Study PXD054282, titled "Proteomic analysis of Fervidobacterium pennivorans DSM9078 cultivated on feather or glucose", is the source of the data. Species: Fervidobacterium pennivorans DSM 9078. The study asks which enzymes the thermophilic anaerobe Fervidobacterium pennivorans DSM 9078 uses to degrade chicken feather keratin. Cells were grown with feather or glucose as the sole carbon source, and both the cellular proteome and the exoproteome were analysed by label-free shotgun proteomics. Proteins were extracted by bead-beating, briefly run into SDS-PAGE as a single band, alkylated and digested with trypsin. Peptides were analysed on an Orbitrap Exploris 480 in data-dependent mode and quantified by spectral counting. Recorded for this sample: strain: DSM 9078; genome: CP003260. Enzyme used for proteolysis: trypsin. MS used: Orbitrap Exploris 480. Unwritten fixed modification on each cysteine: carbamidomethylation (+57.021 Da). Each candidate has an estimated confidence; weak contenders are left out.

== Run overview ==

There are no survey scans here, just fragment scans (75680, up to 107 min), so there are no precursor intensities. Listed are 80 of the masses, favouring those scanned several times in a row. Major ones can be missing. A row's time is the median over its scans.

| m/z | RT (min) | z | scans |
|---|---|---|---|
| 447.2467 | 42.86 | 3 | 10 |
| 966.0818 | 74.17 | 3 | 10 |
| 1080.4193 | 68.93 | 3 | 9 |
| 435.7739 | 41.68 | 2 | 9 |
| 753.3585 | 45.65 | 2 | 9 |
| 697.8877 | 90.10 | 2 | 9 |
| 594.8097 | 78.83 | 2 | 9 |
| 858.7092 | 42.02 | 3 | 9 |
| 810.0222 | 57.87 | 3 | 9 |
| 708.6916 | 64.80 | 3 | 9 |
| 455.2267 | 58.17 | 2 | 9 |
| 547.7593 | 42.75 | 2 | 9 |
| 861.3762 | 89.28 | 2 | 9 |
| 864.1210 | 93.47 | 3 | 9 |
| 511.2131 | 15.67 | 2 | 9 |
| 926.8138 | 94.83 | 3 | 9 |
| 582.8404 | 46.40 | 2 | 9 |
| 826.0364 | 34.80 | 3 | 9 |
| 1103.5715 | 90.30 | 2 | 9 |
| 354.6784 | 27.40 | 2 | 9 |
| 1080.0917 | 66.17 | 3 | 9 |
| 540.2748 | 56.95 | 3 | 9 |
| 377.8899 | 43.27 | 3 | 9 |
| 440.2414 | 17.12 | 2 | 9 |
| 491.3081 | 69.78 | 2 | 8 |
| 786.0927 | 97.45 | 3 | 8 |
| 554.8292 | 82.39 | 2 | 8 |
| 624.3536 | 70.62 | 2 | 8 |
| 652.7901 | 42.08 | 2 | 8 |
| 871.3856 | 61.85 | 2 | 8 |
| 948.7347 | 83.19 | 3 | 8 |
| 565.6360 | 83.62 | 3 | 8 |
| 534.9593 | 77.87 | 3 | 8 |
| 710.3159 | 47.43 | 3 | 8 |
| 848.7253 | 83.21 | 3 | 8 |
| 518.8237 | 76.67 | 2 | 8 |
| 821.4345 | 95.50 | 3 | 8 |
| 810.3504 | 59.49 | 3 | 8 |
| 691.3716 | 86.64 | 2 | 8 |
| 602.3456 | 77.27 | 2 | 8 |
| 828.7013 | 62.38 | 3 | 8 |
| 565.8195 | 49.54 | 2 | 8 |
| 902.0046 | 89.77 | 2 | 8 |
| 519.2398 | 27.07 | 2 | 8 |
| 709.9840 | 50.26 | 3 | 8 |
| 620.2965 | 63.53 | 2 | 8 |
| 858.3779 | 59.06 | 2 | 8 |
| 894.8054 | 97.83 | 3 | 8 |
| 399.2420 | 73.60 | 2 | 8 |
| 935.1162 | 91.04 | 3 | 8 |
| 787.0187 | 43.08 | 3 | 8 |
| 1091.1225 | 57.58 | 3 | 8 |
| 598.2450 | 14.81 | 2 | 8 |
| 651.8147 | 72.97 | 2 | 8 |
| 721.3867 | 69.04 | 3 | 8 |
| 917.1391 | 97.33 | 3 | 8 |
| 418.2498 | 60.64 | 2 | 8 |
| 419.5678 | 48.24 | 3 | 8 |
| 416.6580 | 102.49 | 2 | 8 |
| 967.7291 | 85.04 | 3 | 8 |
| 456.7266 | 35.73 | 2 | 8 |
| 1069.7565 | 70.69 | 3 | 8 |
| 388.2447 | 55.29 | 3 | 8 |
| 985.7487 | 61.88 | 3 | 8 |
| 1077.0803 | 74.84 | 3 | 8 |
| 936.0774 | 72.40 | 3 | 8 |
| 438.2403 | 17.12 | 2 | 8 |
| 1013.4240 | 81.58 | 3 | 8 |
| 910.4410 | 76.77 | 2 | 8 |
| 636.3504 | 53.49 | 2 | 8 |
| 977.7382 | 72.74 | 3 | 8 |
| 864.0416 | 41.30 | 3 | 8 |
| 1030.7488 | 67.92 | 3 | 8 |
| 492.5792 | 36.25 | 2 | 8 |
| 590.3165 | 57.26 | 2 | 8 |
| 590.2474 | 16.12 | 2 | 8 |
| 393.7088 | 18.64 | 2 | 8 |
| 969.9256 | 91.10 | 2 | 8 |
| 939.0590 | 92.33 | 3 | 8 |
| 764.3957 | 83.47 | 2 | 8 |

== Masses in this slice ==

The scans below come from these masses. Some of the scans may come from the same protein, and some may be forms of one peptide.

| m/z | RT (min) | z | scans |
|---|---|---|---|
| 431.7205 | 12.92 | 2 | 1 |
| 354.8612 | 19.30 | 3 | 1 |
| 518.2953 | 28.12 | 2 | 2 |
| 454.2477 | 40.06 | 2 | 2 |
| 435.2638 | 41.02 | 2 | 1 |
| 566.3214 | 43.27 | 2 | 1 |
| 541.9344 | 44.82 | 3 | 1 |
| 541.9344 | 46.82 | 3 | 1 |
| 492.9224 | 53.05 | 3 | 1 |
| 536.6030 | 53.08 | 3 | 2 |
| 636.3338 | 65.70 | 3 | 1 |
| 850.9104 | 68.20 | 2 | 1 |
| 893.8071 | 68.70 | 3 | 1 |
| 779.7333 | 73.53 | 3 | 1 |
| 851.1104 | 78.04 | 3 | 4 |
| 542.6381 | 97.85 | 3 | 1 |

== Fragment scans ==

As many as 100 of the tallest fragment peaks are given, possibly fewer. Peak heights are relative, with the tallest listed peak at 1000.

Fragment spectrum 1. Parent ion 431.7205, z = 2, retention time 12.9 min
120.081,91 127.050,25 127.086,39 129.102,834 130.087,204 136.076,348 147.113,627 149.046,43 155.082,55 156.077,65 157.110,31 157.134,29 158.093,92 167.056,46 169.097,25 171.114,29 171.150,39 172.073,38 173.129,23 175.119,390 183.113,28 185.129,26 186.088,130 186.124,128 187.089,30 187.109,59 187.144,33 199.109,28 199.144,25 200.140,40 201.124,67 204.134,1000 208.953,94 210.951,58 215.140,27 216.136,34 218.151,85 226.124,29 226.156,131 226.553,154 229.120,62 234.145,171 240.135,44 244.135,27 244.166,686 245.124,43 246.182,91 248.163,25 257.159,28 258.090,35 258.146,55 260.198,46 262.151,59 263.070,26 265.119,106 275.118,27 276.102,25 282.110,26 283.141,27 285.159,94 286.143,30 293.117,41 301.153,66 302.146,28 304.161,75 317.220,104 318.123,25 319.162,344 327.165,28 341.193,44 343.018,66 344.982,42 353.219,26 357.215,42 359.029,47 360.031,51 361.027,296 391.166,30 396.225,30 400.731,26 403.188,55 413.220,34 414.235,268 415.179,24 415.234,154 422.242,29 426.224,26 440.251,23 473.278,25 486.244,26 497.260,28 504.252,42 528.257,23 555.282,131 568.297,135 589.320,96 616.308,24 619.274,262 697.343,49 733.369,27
Interpreted peaks:
  129.102 y1-H2O
  244.166 y2
  147.113 y1
  619.274 b5
  130.087 y1-NH3
  226.156 y2-H2O
  555.282 b5-CH4SO
  504.252 b4
  391.166 b3
  327.165 b3-CH4SO
  486.244 b4-H2O
  263.070 b2
  440.251 b4-CH4SO
Putative IDs:
- M(ox)DKLDPK, 95%
From: Cobalamin binding protein (Ferpe_1994, H9UEU9)

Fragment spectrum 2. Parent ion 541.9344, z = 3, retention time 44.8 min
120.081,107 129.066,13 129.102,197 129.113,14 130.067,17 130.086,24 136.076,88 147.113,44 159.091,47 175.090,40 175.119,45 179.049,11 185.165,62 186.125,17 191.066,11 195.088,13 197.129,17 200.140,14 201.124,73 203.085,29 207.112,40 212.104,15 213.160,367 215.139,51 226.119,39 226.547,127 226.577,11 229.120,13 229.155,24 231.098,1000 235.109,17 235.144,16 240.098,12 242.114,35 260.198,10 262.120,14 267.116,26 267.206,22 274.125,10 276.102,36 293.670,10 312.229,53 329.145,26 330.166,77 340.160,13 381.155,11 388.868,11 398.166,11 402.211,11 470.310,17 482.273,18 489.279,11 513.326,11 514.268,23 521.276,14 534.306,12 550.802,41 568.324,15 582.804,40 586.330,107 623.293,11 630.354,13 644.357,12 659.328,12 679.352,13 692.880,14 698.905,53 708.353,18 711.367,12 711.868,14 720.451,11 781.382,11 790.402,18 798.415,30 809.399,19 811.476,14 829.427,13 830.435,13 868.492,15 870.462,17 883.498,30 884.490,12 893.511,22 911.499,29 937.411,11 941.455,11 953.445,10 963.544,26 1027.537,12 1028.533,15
Interpreted peaks:
  159.091 Imm-W
  175.119 y1
  550.802 y10-CH4SO++
  582.804 y10++
  175.090 a2
  203.085 b2
  963.544 y9-CH4SO
  514.268 y9++
  482.273 y9-CH4SO++
  470.310 y4-CH4SO
  1028.533 y9 isotope
  711.868 y12++ isotope
  129.113 Imm-R
  630.354 y5-NH3
  1027.537 y9
  534.306 y4
  711.367 y12++
  720.451 y6-CH4SO
  274.125 b3
Putative IDs:
- MAAWHGADHIM(ox)VIR, 90%
From: Cobalamin binding protein (Ferpe_1994, H9UEU9)

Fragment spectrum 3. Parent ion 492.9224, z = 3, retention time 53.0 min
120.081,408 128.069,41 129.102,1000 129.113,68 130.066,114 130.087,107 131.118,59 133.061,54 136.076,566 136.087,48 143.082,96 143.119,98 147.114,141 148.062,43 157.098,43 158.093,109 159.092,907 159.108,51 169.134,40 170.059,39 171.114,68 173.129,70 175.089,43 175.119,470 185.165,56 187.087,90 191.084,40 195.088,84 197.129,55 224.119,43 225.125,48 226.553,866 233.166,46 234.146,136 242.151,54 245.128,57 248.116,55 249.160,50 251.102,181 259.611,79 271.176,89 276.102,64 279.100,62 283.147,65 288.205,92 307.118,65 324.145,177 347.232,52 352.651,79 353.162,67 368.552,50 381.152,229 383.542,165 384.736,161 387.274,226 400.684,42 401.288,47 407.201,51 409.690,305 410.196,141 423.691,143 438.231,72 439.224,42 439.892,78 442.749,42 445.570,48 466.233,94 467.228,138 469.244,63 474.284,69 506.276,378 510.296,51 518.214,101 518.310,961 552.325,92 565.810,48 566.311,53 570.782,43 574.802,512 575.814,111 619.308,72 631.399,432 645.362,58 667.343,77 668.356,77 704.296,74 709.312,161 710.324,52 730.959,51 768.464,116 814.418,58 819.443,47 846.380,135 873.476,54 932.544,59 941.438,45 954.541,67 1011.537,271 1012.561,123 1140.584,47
Interpreted peaks:
  518.310 y4
  159.092 Imm-W
  574.802 y10++
  175.119 y1
  631.399 y5
  506.276 y9++
  1011.537 y9
  381.152 int. HGAD
  387.274 y3
  383.542 y10+++
  384.736 y6++
  709.312 b7
  423.691 b8++
  846.380 b8
  768.464 y6
  158.093 y1-NH3
  143.082 b2
  288.205 y2
  271.176 y2-NH3
  129.113 Imm-R
  954.541 y8
  469.244 y8-NH3++
  566.311 y10-H2O++ isotope
  445.570 y11+++
  565.810 y10-H2O++
  941.438 b9-H2O
Putative IDs:
- AAWHGADHIMVIR, 99%
From: Cobalamin binding protein (Ferpe_1994, H9UEU9)

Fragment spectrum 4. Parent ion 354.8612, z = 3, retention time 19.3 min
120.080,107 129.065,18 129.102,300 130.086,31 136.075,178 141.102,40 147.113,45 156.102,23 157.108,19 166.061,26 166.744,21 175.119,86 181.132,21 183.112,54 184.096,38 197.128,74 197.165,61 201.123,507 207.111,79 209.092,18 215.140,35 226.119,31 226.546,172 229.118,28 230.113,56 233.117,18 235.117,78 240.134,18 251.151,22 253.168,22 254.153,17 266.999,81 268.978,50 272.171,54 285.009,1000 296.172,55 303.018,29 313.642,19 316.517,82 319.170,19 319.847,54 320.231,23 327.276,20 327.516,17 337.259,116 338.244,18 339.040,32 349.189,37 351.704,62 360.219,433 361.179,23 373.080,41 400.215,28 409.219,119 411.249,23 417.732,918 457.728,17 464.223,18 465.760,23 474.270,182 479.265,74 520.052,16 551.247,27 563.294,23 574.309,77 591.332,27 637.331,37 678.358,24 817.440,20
Interpreted peaks:
  417.732 y6++
  201.123 a2
  360.219 y5++
  474.270 y7++
  136.075 Imm-Y
  409.219 y6-NH3++
  175.119 y1
  316.517 y7+++
  574.309 y4-NH3
  351.704 y5-NH3++
  296.172 y4++
  272.171 y2
  349.189 precursor-NH3+++
  229.118 b2
  591.332 y4
  563.294 int. DKYR
  465.760 y7-NH3++
  411.249 y3-NH3
  157.108 y1-H2O
Putative IDs:
- DLDKYRPR, 99%
From: Cobalamin binding protein (Ferpe_1994, H9UEU9)

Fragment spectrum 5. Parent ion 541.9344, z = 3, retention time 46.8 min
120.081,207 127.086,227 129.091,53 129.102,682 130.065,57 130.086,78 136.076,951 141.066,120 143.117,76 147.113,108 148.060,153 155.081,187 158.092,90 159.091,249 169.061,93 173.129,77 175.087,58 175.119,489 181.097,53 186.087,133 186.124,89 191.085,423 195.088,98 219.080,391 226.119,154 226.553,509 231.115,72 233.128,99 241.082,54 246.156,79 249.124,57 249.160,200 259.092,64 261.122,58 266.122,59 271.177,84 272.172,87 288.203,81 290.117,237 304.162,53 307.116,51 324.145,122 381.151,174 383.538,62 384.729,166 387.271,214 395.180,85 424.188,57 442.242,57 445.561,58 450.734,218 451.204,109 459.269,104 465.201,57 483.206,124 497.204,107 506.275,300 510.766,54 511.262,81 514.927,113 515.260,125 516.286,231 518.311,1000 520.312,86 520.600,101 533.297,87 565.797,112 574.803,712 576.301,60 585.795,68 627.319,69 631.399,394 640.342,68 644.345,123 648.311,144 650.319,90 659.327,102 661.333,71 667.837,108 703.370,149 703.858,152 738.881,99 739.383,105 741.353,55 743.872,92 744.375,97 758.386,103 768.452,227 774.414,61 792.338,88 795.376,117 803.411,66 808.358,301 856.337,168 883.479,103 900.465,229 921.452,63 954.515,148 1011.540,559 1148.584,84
Relative to scan 3, this peptide measures about 147.04 Da heavier. Recurring here: scan 3's y4, y5, y6, y6++, y9, y9++, y10++ and y11+++. Moved by the same mass, divided by the ion's charge: scan 3's b2 to 290.117 (b3 here), b7 to 856.337 (b8 here), b8++ to 497.204 (b9++ here).
Interpreted peaks:
  518.311 y4
  574.803 y10++
  1011.540 y9
  175.119 y1
  191.085 a2
  631.399 y5
  219.080 b2
  506.275 y9++
  159.091 Imm-W
  290.117 b3
  768.452 y6
  387.271 y3
  155.081 b2-CH4SO
  381.151 int. HGAD
  856.337 b8
  384.729 y6++
  226.119 b3-CH4SO
  703.370 y12++
  954.515 y8
  324.145 int. WH
  565.797 y10-H2O++
  667.837 y11++
  497.204 b9++
  739.383 y13++ isotope
  883.479 y7
  659.327 y11-NH3++
  520.600 precursor-CH4SO+++
  738.881 y13++
  195.088 int. HG
  158.092 y1-NH3
  792.338 b8-CH4SO
  395.180 int. AWH
  271.177 y2-NH3
  1148.584 y10
  288.203 y2
  231.115 int. MV
  266.122 int. HGA
  445.561 y11+++
  442.242 y7++
Putative IDs:
- M(ox)AAWHGADHIMVIR, 99%
From: Cobalamin binding protein (Ferpe_1994, H9UEU9)
Apparently also in the isolation window: GIKFSVAYNQGNVAR (3+), giving y2 246.156, y4 459.269, y5 516.286, y6 644.345, y7 758.386, y8 921.452

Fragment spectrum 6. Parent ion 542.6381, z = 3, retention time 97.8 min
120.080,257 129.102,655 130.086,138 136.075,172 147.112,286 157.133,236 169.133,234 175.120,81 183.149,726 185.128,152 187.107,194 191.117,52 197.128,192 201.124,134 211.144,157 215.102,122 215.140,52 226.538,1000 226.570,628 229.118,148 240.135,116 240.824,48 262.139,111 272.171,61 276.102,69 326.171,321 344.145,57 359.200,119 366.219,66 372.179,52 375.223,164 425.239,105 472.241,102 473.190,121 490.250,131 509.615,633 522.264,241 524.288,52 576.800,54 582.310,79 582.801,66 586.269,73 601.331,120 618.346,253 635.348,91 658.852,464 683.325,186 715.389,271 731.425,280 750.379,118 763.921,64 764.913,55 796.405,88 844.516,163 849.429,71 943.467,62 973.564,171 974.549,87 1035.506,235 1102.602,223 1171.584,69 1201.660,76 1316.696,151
Interpreted peaks:
  129.102 y1-H2O
  509.615 y13+++
  658.852 y11++
  326.171 int. PID
  147.112 y1
  731.425 y6
  715.389 y12++
  618.346 y5
  169.133 a2
  1102.602 y9
  197.128 b2
  683.325 int. PIDVEE
  973.564 y8
  375.223 y3
  844.516 y7
  1316.696 y11
  130.086 y1-NH3
  490.250 y4
  473.190 int. DVEE
  601.331 y10++
  262.139 y2
  425.239 b4
  472.241 y4-H2O
  635.348 b6-H2O
  1201.660 y10
  366.219 y6++
  763.921 y13++
  344.145 int. DVE
  372.179 int. EEI
Putative IDs:
- VPIDVEEILKDLDK, 99%
From: Cobalamin binding protein (Ferpe_1994, H9UEU9)

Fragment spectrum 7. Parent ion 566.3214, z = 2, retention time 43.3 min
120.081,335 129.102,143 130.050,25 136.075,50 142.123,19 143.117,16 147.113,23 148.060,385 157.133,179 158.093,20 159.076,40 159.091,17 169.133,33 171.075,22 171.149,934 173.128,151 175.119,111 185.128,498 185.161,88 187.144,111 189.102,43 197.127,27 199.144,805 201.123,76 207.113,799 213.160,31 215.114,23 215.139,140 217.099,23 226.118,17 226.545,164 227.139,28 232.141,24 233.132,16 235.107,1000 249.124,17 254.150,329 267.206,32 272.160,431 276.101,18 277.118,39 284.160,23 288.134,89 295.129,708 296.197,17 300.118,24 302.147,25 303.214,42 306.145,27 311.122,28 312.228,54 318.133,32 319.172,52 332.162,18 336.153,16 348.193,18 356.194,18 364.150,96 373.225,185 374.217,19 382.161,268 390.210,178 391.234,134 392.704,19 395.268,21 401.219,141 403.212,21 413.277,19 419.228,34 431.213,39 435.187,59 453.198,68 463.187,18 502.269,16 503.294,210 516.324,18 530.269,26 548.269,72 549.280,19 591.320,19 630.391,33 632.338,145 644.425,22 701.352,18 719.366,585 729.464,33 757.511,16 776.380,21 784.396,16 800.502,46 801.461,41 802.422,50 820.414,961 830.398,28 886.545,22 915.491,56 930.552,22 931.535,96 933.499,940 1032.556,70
Interpreted peaks:
  820.414 y8
  933.499 y9
  171.149 a2
  199.144 b2
  719.366 y7
  272.160 int. IAS
  254.150 int. IAS-H2O
  503.294 y5
  390.210 y4
  632.338 y6
  175.119 y1
  1032.556 y10
  915.491 y9-H2O
  312.228 b3
  319.172 y3
  431.213 int. ITSE
  302.147 y3-NH3
  232.141 y2
  215.114 y2-NH3
  395.268 b4-H2O
  158.093 y1-NH3
  413.277 b4
  701.352 y7-H2O
Putative IDs:
- VVITSEIASGR, 99%
From: Cobalamin binding protein (Ferpe_1994, H9UEU9)

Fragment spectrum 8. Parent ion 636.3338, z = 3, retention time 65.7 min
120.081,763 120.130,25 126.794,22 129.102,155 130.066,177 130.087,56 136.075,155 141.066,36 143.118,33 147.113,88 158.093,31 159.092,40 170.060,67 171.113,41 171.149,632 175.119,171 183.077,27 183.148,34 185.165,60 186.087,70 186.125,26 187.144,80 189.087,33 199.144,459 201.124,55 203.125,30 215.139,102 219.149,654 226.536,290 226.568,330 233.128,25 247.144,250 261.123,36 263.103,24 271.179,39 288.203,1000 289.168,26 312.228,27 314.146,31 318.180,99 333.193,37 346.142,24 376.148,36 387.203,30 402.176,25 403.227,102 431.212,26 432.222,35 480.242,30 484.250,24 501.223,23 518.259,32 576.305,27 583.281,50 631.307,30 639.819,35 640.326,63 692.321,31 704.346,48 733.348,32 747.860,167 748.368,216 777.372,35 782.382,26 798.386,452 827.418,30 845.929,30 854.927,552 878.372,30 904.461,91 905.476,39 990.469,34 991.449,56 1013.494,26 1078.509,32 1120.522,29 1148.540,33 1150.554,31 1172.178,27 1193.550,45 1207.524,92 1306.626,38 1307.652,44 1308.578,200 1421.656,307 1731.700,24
Compared with scan 7, this peptide measures about 775.35 Da heavier. Recurring here: scan 7's b2, b3 and y1.
Interpreted peaks:
  288.203 y2
  120.081 Imm-F
  171.149 a2
  854.927 y15++
  199.144 b2
  798.386 y14++
  748.368 y13++ isotope
  175.119 y1
  747.860 y13++
  403.227 y3
  215.139 int. IT
  904.461 y16++
  187.144 int. IT-CO
  583.281 y10++
  704.346 y12++
  271.179 y2-NH3
  639.819 y11++
  990.469 y8-NH3
  1148.540 y10-NH3
  189.087 int. TS
  518.259 y4
  158.093 y1-NH3
  845.929 y15-H2O++
  631.307 y11-NH3++
  312.228 b3
  431.212 int. ITSE
Putative IDs:
- VVITSEIASGRFEDDIR, 99%
From: Cobalamin binding protein (Ferpe_1994, H9UEU9)

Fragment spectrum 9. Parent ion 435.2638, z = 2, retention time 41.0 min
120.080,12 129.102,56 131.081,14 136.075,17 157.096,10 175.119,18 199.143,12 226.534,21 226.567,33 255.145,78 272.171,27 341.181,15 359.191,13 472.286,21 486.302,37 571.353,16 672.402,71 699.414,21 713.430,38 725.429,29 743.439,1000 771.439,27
Interpreted peaks:
  129.102 a2
  713.430 y7
  486.302 y4
  175.119 y1
  157.096 b2
Putative IDs:
- GVGGIPITR, 40%
- another sequence or form, 60%
From: Cobalamin binding protein (Ferpe_1994, H9UEU9), if the peptide is right

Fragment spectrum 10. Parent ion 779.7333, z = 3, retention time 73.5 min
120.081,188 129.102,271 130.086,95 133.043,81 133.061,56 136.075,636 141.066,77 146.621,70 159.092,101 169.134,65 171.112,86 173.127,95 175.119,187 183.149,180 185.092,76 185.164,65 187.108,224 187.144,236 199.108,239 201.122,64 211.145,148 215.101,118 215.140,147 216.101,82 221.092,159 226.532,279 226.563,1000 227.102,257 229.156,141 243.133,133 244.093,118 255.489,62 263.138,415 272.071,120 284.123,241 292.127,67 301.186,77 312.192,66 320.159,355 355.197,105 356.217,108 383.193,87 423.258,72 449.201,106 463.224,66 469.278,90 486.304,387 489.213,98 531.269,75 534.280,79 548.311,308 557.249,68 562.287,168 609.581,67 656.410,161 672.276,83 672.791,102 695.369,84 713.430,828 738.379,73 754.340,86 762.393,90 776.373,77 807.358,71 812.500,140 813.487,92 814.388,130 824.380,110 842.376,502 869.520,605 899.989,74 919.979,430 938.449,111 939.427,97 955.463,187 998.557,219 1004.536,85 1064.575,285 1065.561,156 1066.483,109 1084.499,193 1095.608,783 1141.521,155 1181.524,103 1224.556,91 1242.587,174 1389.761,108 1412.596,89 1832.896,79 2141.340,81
Interpreted peaks:
  713.430 y7
  1095.608 y11
  869.520 y9
  842.376 b8
  486.304 y4
  548.311 y11++
  284.123 int. PEG
  998.557 y10
  1084.499 b10
  120.081 Imm-F
  175.119 y1
  955.463 b9
  1242.587 b12
  656.410 y6
  1141.521 b11
  812.500 y8
  814.388 a8
  938.449 b9-NH3
  824.380 b8-H2O
  1066.483 b10-H2O
  356.217 int. LIE
  1224.556 b12-H2O
  469.278 y4-NH3
  383.193 int. PEGV
  754.340 b15-H2O++
  672.276 b6
  557.249 b5
  312.192 int. PIT
Putative IDs:
- GQSHFDGLIEGTPEGVGGIPITR, 99%
From: Cobalamin binding protein (Ferpe_1994, H9UEU9)

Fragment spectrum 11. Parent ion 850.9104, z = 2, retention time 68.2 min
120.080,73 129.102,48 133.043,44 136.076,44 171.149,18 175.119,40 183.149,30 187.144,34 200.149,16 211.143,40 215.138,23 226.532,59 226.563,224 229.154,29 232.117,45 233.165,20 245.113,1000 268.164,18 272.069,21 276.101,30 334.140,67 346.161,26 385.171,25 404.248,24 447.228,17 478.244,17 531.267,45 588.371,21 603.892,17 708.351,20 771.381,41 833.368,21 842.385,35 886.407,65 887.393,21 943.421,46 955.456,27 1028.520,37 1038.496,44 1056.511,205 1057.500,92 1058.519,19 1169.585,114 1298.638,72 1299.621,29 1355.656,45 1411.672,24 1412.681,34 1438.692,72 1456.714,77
Interpreted peaks:
  245.113 y2
  1056.511 b10
  1169.585 b11
  1456.714 b14
  120.080 Imm-F
  1298.638 b12
  1438.692 b14-H2O
  886.407 b8
  943.421 b9
  1355.656 b13
  1038.496 b10-H2O
  771.381 b7
  1028.520 a10
  842.385 precursor-NH3++
  187.144 a2
  346.161 y3
  385.171 y4-H2O
  215.138 b2
Putative IDs:
- TLGQSHFDGLIEGTPE, 99%
From: Cobalamin binding protein (Ferpe_1994, H9UEU9)

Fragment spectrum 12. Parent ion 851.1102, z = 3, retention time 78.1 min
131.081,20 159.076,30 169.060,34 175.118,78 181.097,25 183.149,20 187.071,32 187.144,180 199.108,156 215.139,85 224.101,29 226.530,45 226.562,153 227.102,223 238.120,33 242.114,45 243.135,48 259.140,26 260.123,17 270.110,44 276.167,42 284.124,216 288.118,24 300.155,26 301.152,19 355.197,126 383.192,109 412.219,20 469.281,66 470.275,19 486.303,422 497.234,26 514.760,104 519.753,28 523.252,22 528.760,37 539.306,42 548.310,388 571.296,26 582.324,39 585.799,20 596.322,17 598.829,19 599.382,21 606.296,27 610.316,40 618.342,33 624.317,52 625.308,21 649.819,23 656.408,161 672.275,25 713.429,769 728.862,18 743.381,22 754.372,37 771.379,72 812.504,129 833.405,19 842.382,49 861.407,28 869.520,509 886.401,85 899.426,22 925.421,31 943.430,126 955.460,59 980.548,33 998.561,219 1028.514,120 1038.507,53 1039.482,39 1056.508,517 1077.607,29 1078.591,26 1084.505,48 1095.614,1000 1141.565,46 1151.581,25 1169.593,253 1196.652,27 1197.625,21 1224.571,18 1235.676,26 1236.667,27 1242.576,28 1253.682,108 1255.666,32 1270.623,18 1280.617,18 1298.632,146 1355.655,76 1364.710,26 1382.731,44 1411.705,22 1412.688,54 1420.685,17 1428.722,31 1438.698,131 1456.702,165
Against scan 10, the neutral mass is about 214.13 Da heavier. Shared peaks include that scan's y4, y6, y7, y8, y9, y10, y11 and y11++. Shifted by that mass: scan 10's b5 to 771.379 (b7 here), b6 to 886.401 (b8 here), b8 to 1056.508 (b10 here), b9 to 1169.593 (b11 here), b10 to 1298.632 (b12 here).
Interpreted peaks:
  1095.614 y11
  713.429 y7
  1056.508 b10
  869.520 y9
  486.303 y4
  548.310 y11++
  1169.593 b11
  227.102 int. PE
  998.561 y10
  284.124 int. PEG
  187.144 a2
  1456.702 b14
  656.408 y6
  199.108 int. TP
  1298.632 b12
  1438.698 b14-H2O
  812.504 y8
  943.430 b9
  1028.514 a10
  383.192 b4-NH3
  1253.682 y13
  215.139 b2
  886.401 b8
  175.118 y1
  1355.655 b13
  771.379 b7
  469.281 y4-NH3
  1038.507 b10-H2O
  624.317 b6
  243.135 int. IE
  270.110 int. EGT-H2O
  1382.731 y14
  539.306 y11-H2O++
  276.167 y2
  1039.482 b10-NH3
  528.760 b10++
  169.060 int. EG-H2O
  618.342 y13-H2O++
  980.548 y10-H2O
  187.071 int. EG
  925.421 b9-H2O
  159.076 int. GT
  1077.607 y11-H2O
  861.407 b17-H2O++
  519.753 b10-H2O++
  1236.667 y13-NH3
  1196.652 y12
  606.296 b6-H2O
  1078.591 y11-NH3
  1364.710 y14-H2O
  1235.676 y13-H2O
  497.234 int. PEGVGG
  300.155 int. IEG
  259.140 y2-NH3
  181.097 int. TP-H2O
  1151.581 b11-H2O
  288.118 int. EGT
  649.819 b12++
  743.381 a7
  599.382 y5
  131.081 int. GT-CO
  598.829 y12++
  1280.617 b12-H2O
  728.862 b14++
Putative IDs:
- TLGQSHFDGLIEGTPEGVGGIPITR, 99%
From: Cobalamin binding protein (Ferpe_1994, H9UEU9)

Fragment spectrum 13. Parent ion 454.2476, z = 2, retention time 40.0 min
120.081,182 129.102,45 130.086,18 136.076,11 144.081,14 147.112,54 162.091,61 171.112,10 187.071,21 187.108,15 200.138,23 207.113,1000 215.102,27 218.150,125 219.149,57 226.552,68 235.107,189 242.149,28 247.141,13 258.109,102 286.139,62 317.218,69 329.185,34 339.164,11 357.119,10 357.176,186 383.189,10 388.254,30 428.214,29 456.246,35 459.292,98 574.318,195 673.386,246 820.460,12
Interpreted peaks:
  207.113 a2
  673.386 y7
  574.318 y6
  235.107 b2
  357.176 int. VDAA
  120.081 Imm-F
  218.150 y2
  258.109 int. DAA
  459.292 y5
  317.218 y3
  286.139 int. VDA
  219.149 int. FV-CO
  147.112 y1
  129.102 y1-H2O
  388.254 y4
  242.149 int. AAV
  215.102 int. VD
  200.138 y2-H2O
  187.071 int. DA
  130.086 y1-NH3
  187.108 int. VD-CO
  247.141 int. FV
  820.460 y8
  171.112 int. AV
Putative IDs:
- SFVDAAVAK, 99%
From: Cobalamin binding protein (Ferpe_1994, H9UEU9)

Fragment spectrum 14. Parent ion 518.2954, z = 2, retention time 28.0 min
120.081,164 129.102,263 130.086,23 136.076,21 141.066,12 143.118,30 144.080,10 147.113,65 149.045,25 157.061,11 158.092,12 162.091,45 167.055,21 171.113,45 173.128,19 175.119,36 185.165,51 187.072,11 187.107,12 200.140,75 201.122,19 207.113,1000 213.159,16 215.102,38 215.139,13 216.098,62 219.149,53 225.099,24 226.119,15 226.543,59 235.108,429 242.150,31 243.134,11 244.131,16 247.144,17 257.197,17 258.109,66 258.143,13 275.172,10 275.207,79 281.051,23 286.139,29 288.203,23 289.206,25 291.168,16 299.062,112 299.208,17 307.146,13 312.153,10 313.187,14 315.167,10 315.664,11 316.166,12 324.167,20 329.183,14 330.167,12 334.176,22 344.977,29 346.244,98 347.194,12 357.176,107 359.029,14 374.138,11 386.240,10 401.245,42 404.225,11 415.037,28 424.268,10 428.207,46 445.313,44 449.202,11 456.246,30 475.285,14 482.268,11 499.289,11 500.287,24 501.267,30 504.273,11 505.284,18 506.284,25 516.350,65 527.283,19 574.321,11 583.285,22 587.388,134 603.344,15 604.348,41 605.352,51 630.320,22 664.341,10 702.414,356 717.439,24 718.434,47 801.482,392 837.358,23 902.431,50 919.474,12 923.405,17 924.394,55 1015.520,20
Compared with scan 13, the neutral mass is about 128.10 Da heavier. The peaks in common include that scan's b2 and y1. Shifted by that mass: that scan's y2 to 346.244 (y3 here), y3 to 445.313 (y4 here), y4 to 516.350 (y5 here), y5 to 587.388 (y6 here), y6 to 702.414 (y7 here).
Interpreted peaks:
  207.113 a2
  235.108 b2
  801.482 y8
  702.414 y7
  129.102 y1-H2O
  120.081 Imm-F
  587.388 y6
  357.176 int. VDAA
  346.244 y3
  275.207 y2
  200.140 int. AK
  258.109 int. DAA
  147.113 y1
  516.350 y5
  219.149 int. FV-CO
  171.113 int. AV
  445.313 y4
  401.245 y8++
  215.102 int. VD
  242.150 int. AAV
  143.118 int. AV-CO
  286.139 int. VDA
  130.086 y1-NH3
  334.176 b3
  299.208 int. VAK
  257.197 y2-H2O
  247.144 int. FV
  313.187 int. AAVA
  316.166 b3-H2O
  187.107 int. VD-CO
  449.202 b4
  187.072 int. DA
Putative IDs:
- SFVDAAVAKK, 99%
From: Cobalamin binding protein (Ferpe_1994, H9UEU9)
Apparently also in the isolation window: VIVSHIGTNPETQR (3+), giving y1 175.119, b2 213.159, y3 404.225, y5 630.320, y8 902.431, y9 1015.520

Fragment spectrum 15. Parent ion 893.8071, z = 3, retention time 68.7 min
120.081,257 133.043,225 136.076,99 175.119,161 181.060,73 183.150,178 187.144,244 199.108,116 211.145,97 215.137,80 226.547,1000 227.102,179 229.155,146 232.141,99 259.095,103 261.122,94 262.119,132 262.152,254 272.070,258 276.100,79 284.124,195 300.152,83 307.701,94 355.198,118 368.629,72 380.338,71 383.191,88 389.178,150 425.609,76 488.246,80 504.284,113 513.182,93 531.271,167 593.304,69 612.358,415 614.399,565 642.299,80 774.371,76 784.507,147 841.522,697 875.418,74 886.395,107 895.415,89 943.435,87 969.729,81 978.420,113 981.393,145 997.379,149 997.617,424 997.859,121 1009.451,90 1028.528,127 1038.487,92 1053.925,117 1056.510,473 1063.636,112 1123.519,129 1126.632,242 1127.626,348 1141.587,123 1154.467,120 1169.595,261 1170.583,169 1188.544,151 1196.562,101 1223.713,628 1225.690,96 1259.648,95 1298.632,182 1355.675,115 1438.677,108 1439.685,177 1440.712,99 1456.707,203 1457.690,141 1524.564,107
Compared with scan 12, this peptide measures about 128.09 Da heavier. The peaks in common include scan 12's b2, b8, b9, b10, b11, b12, b13 and b14. Shifted by that mass: scan 12's y4 to 614.399 (y5 here), y6 to 784.507 (y7 here), y7 to 841.522 (y8 here), y9 to 997.617 (y10 here), y11 to 1223.713 (y12 here).
Interpreted peaks:
  841.522 y8
  1223.713 y12
  614.399 y5
  1056.510 b10
  997.617 y10
  612.358 y12++
  1169.595 b11
  120.081 Imm-F
  187.144 a2
  1456.707 b14
  284.124 int. PEG
  1298.632 b12
  227.102 int. PE
  183.150 int. IP-CO
  1439.685 b14-NH3
  784.507 y7
  199.108 int. TP
  1355.675 b13
  1438.677 b14-H2O
  886.395 b8
  211.145 int. IP
  307.701 y5++
  1038.487 b10-H2O
  383.191 b4-NH3
  943.435 b9
  215.137 b2
Putative IDs:
- TLGQSHFDGLIEGTPEGVGGIPITRK, 90%
From: Cobalamin binding protein (Ferpe_1994, H9UEU9)

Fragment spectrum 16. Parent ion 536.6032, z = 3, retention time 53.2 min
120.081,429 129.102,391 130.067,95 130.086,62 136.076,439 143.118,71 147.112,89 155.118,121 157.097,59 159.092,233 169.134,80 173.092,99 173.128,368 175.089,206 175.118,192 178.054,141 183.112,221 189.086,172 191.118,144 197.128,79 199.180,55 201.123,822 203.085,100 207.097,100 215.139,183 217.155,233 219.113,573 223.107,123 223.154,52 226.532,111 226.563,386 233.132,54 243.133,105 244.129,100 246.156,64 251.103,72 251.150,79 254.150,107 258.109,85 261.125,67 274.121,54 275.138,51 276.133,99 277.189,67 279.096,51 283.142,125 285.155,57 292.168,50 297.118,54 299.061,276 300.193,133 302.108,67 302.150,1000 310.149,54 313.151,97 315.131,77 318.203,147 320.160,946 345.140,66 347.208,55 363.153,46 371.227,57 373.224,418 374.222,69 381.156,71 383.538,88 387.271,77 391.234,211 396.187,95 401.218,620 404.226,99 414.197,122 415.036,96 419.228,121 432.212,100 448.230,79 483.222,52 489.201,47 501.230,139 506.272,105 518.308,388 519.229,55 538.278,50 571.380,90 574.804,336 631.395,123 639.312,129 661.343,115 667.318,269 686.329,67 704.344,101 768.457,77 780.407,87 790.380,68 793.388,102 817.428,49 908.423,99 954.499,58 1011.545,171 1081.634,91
Against scan 2, the neutral mass is about 15.99 Da lighter. The peaks in common include scan 2's b2, b3 and y1. Shifted by that mass, divided by the ion's charge: that scan's y4 to 518.308, y9 to 1011.545, y9++ to 506.272, y10++ to 574.804.
Interpreted peaks:
  518.308 y4
  574.804 y10++
  159.092 Imm-W
  175.089 a2
  175.118 y1
  1011.545 y9
  631.395 y5
  506.272 y9++
  203.085 b2
  251.150 y4-NH3++
  768.457 y6
  387.271 y3
  274.121 b3
  489.201 b9++
Putative IDs:
- MAAWHGADHIMVIR, 90%
From: Cobalamin binding protein (Ferpe_1994, H9UEU9)

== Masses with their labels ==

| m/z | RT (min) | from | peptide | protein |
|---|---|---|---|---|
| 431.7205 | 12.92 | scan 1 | M(ox)DKLDPK | Cobalamin binding protein (H9UEU9) |
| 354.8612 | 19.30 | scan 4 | DLDKYRPR | Cobalamin binding protein (H9UEU9) |
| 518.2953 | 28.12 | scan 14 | SFVDAAVAKK | Cobalamin binding protein (H9UEU9) |
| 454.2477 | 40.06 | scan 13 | SFVDAAVAK | Cobalamin binding protein (H9UEU9) |
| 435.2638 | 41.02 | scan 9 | GVGGIPITR (only a guess) | Cobalamin binding protein (H9UEU9), if the peptide is right |
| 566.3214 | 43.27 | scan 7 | VVITSEIASGR | Cobalamin binding protein (H9UEU9) |
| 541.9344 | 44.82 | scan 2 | MAAWHGADHIM(ox)VIR | Cobalamin binding protein (H9UEU9) |
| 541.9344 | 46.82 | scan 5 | M(ox)AAWHGADHIMVIR | Cobalamin binding protein (H9UEU9) |
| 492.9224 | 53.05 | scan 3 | AAWHGADHIMVIR | Cobalamin binding protein (H9UEU9) |
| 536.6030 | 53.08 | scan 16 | MAAWHGADHIMVIR | Cobalamin binding protein (H9UEU9) |
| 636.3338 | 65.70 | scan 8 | VVITSEIASGRFEDDIR | Cobalamin binding protein (H9UEU9) |
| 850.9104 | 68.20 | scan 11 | TLGQSHFDGLIEGTPE | Cobalamin binding protein (H9UEU9) |
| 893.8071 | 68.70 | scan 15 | TLGQSHFDGLIEGTPEGVGGIPITRK | Cobalamin binding protein (H9UEU9) |
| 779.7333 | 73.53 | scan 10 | GQSHFDGLIEGTPEGVGGIPITR | Cobalamin binding protein (H9UEU9) |
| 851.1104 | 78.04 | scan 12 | TLGQSHFDGLIEGTPEGVGGIPITR | Cobalamin binding protein (H9UEU9) |
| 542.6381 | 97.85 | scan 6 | VPIDVEEILKDLDK | Cobalamin binding protein (H9UEU9) |

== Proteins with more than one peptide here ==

- Scans 1, 2, 3, 4, 5, 6, 7, 8, 10, 11, 12, 13, 14, 15 and 16: 13 peptides of Cobalamin binding protein (Ferpe_1994, H9UEU9). These scans cover residues 1-25, 74-90, 94-133 and 197-206 of its 732 residues. Scan 9 may belong here too.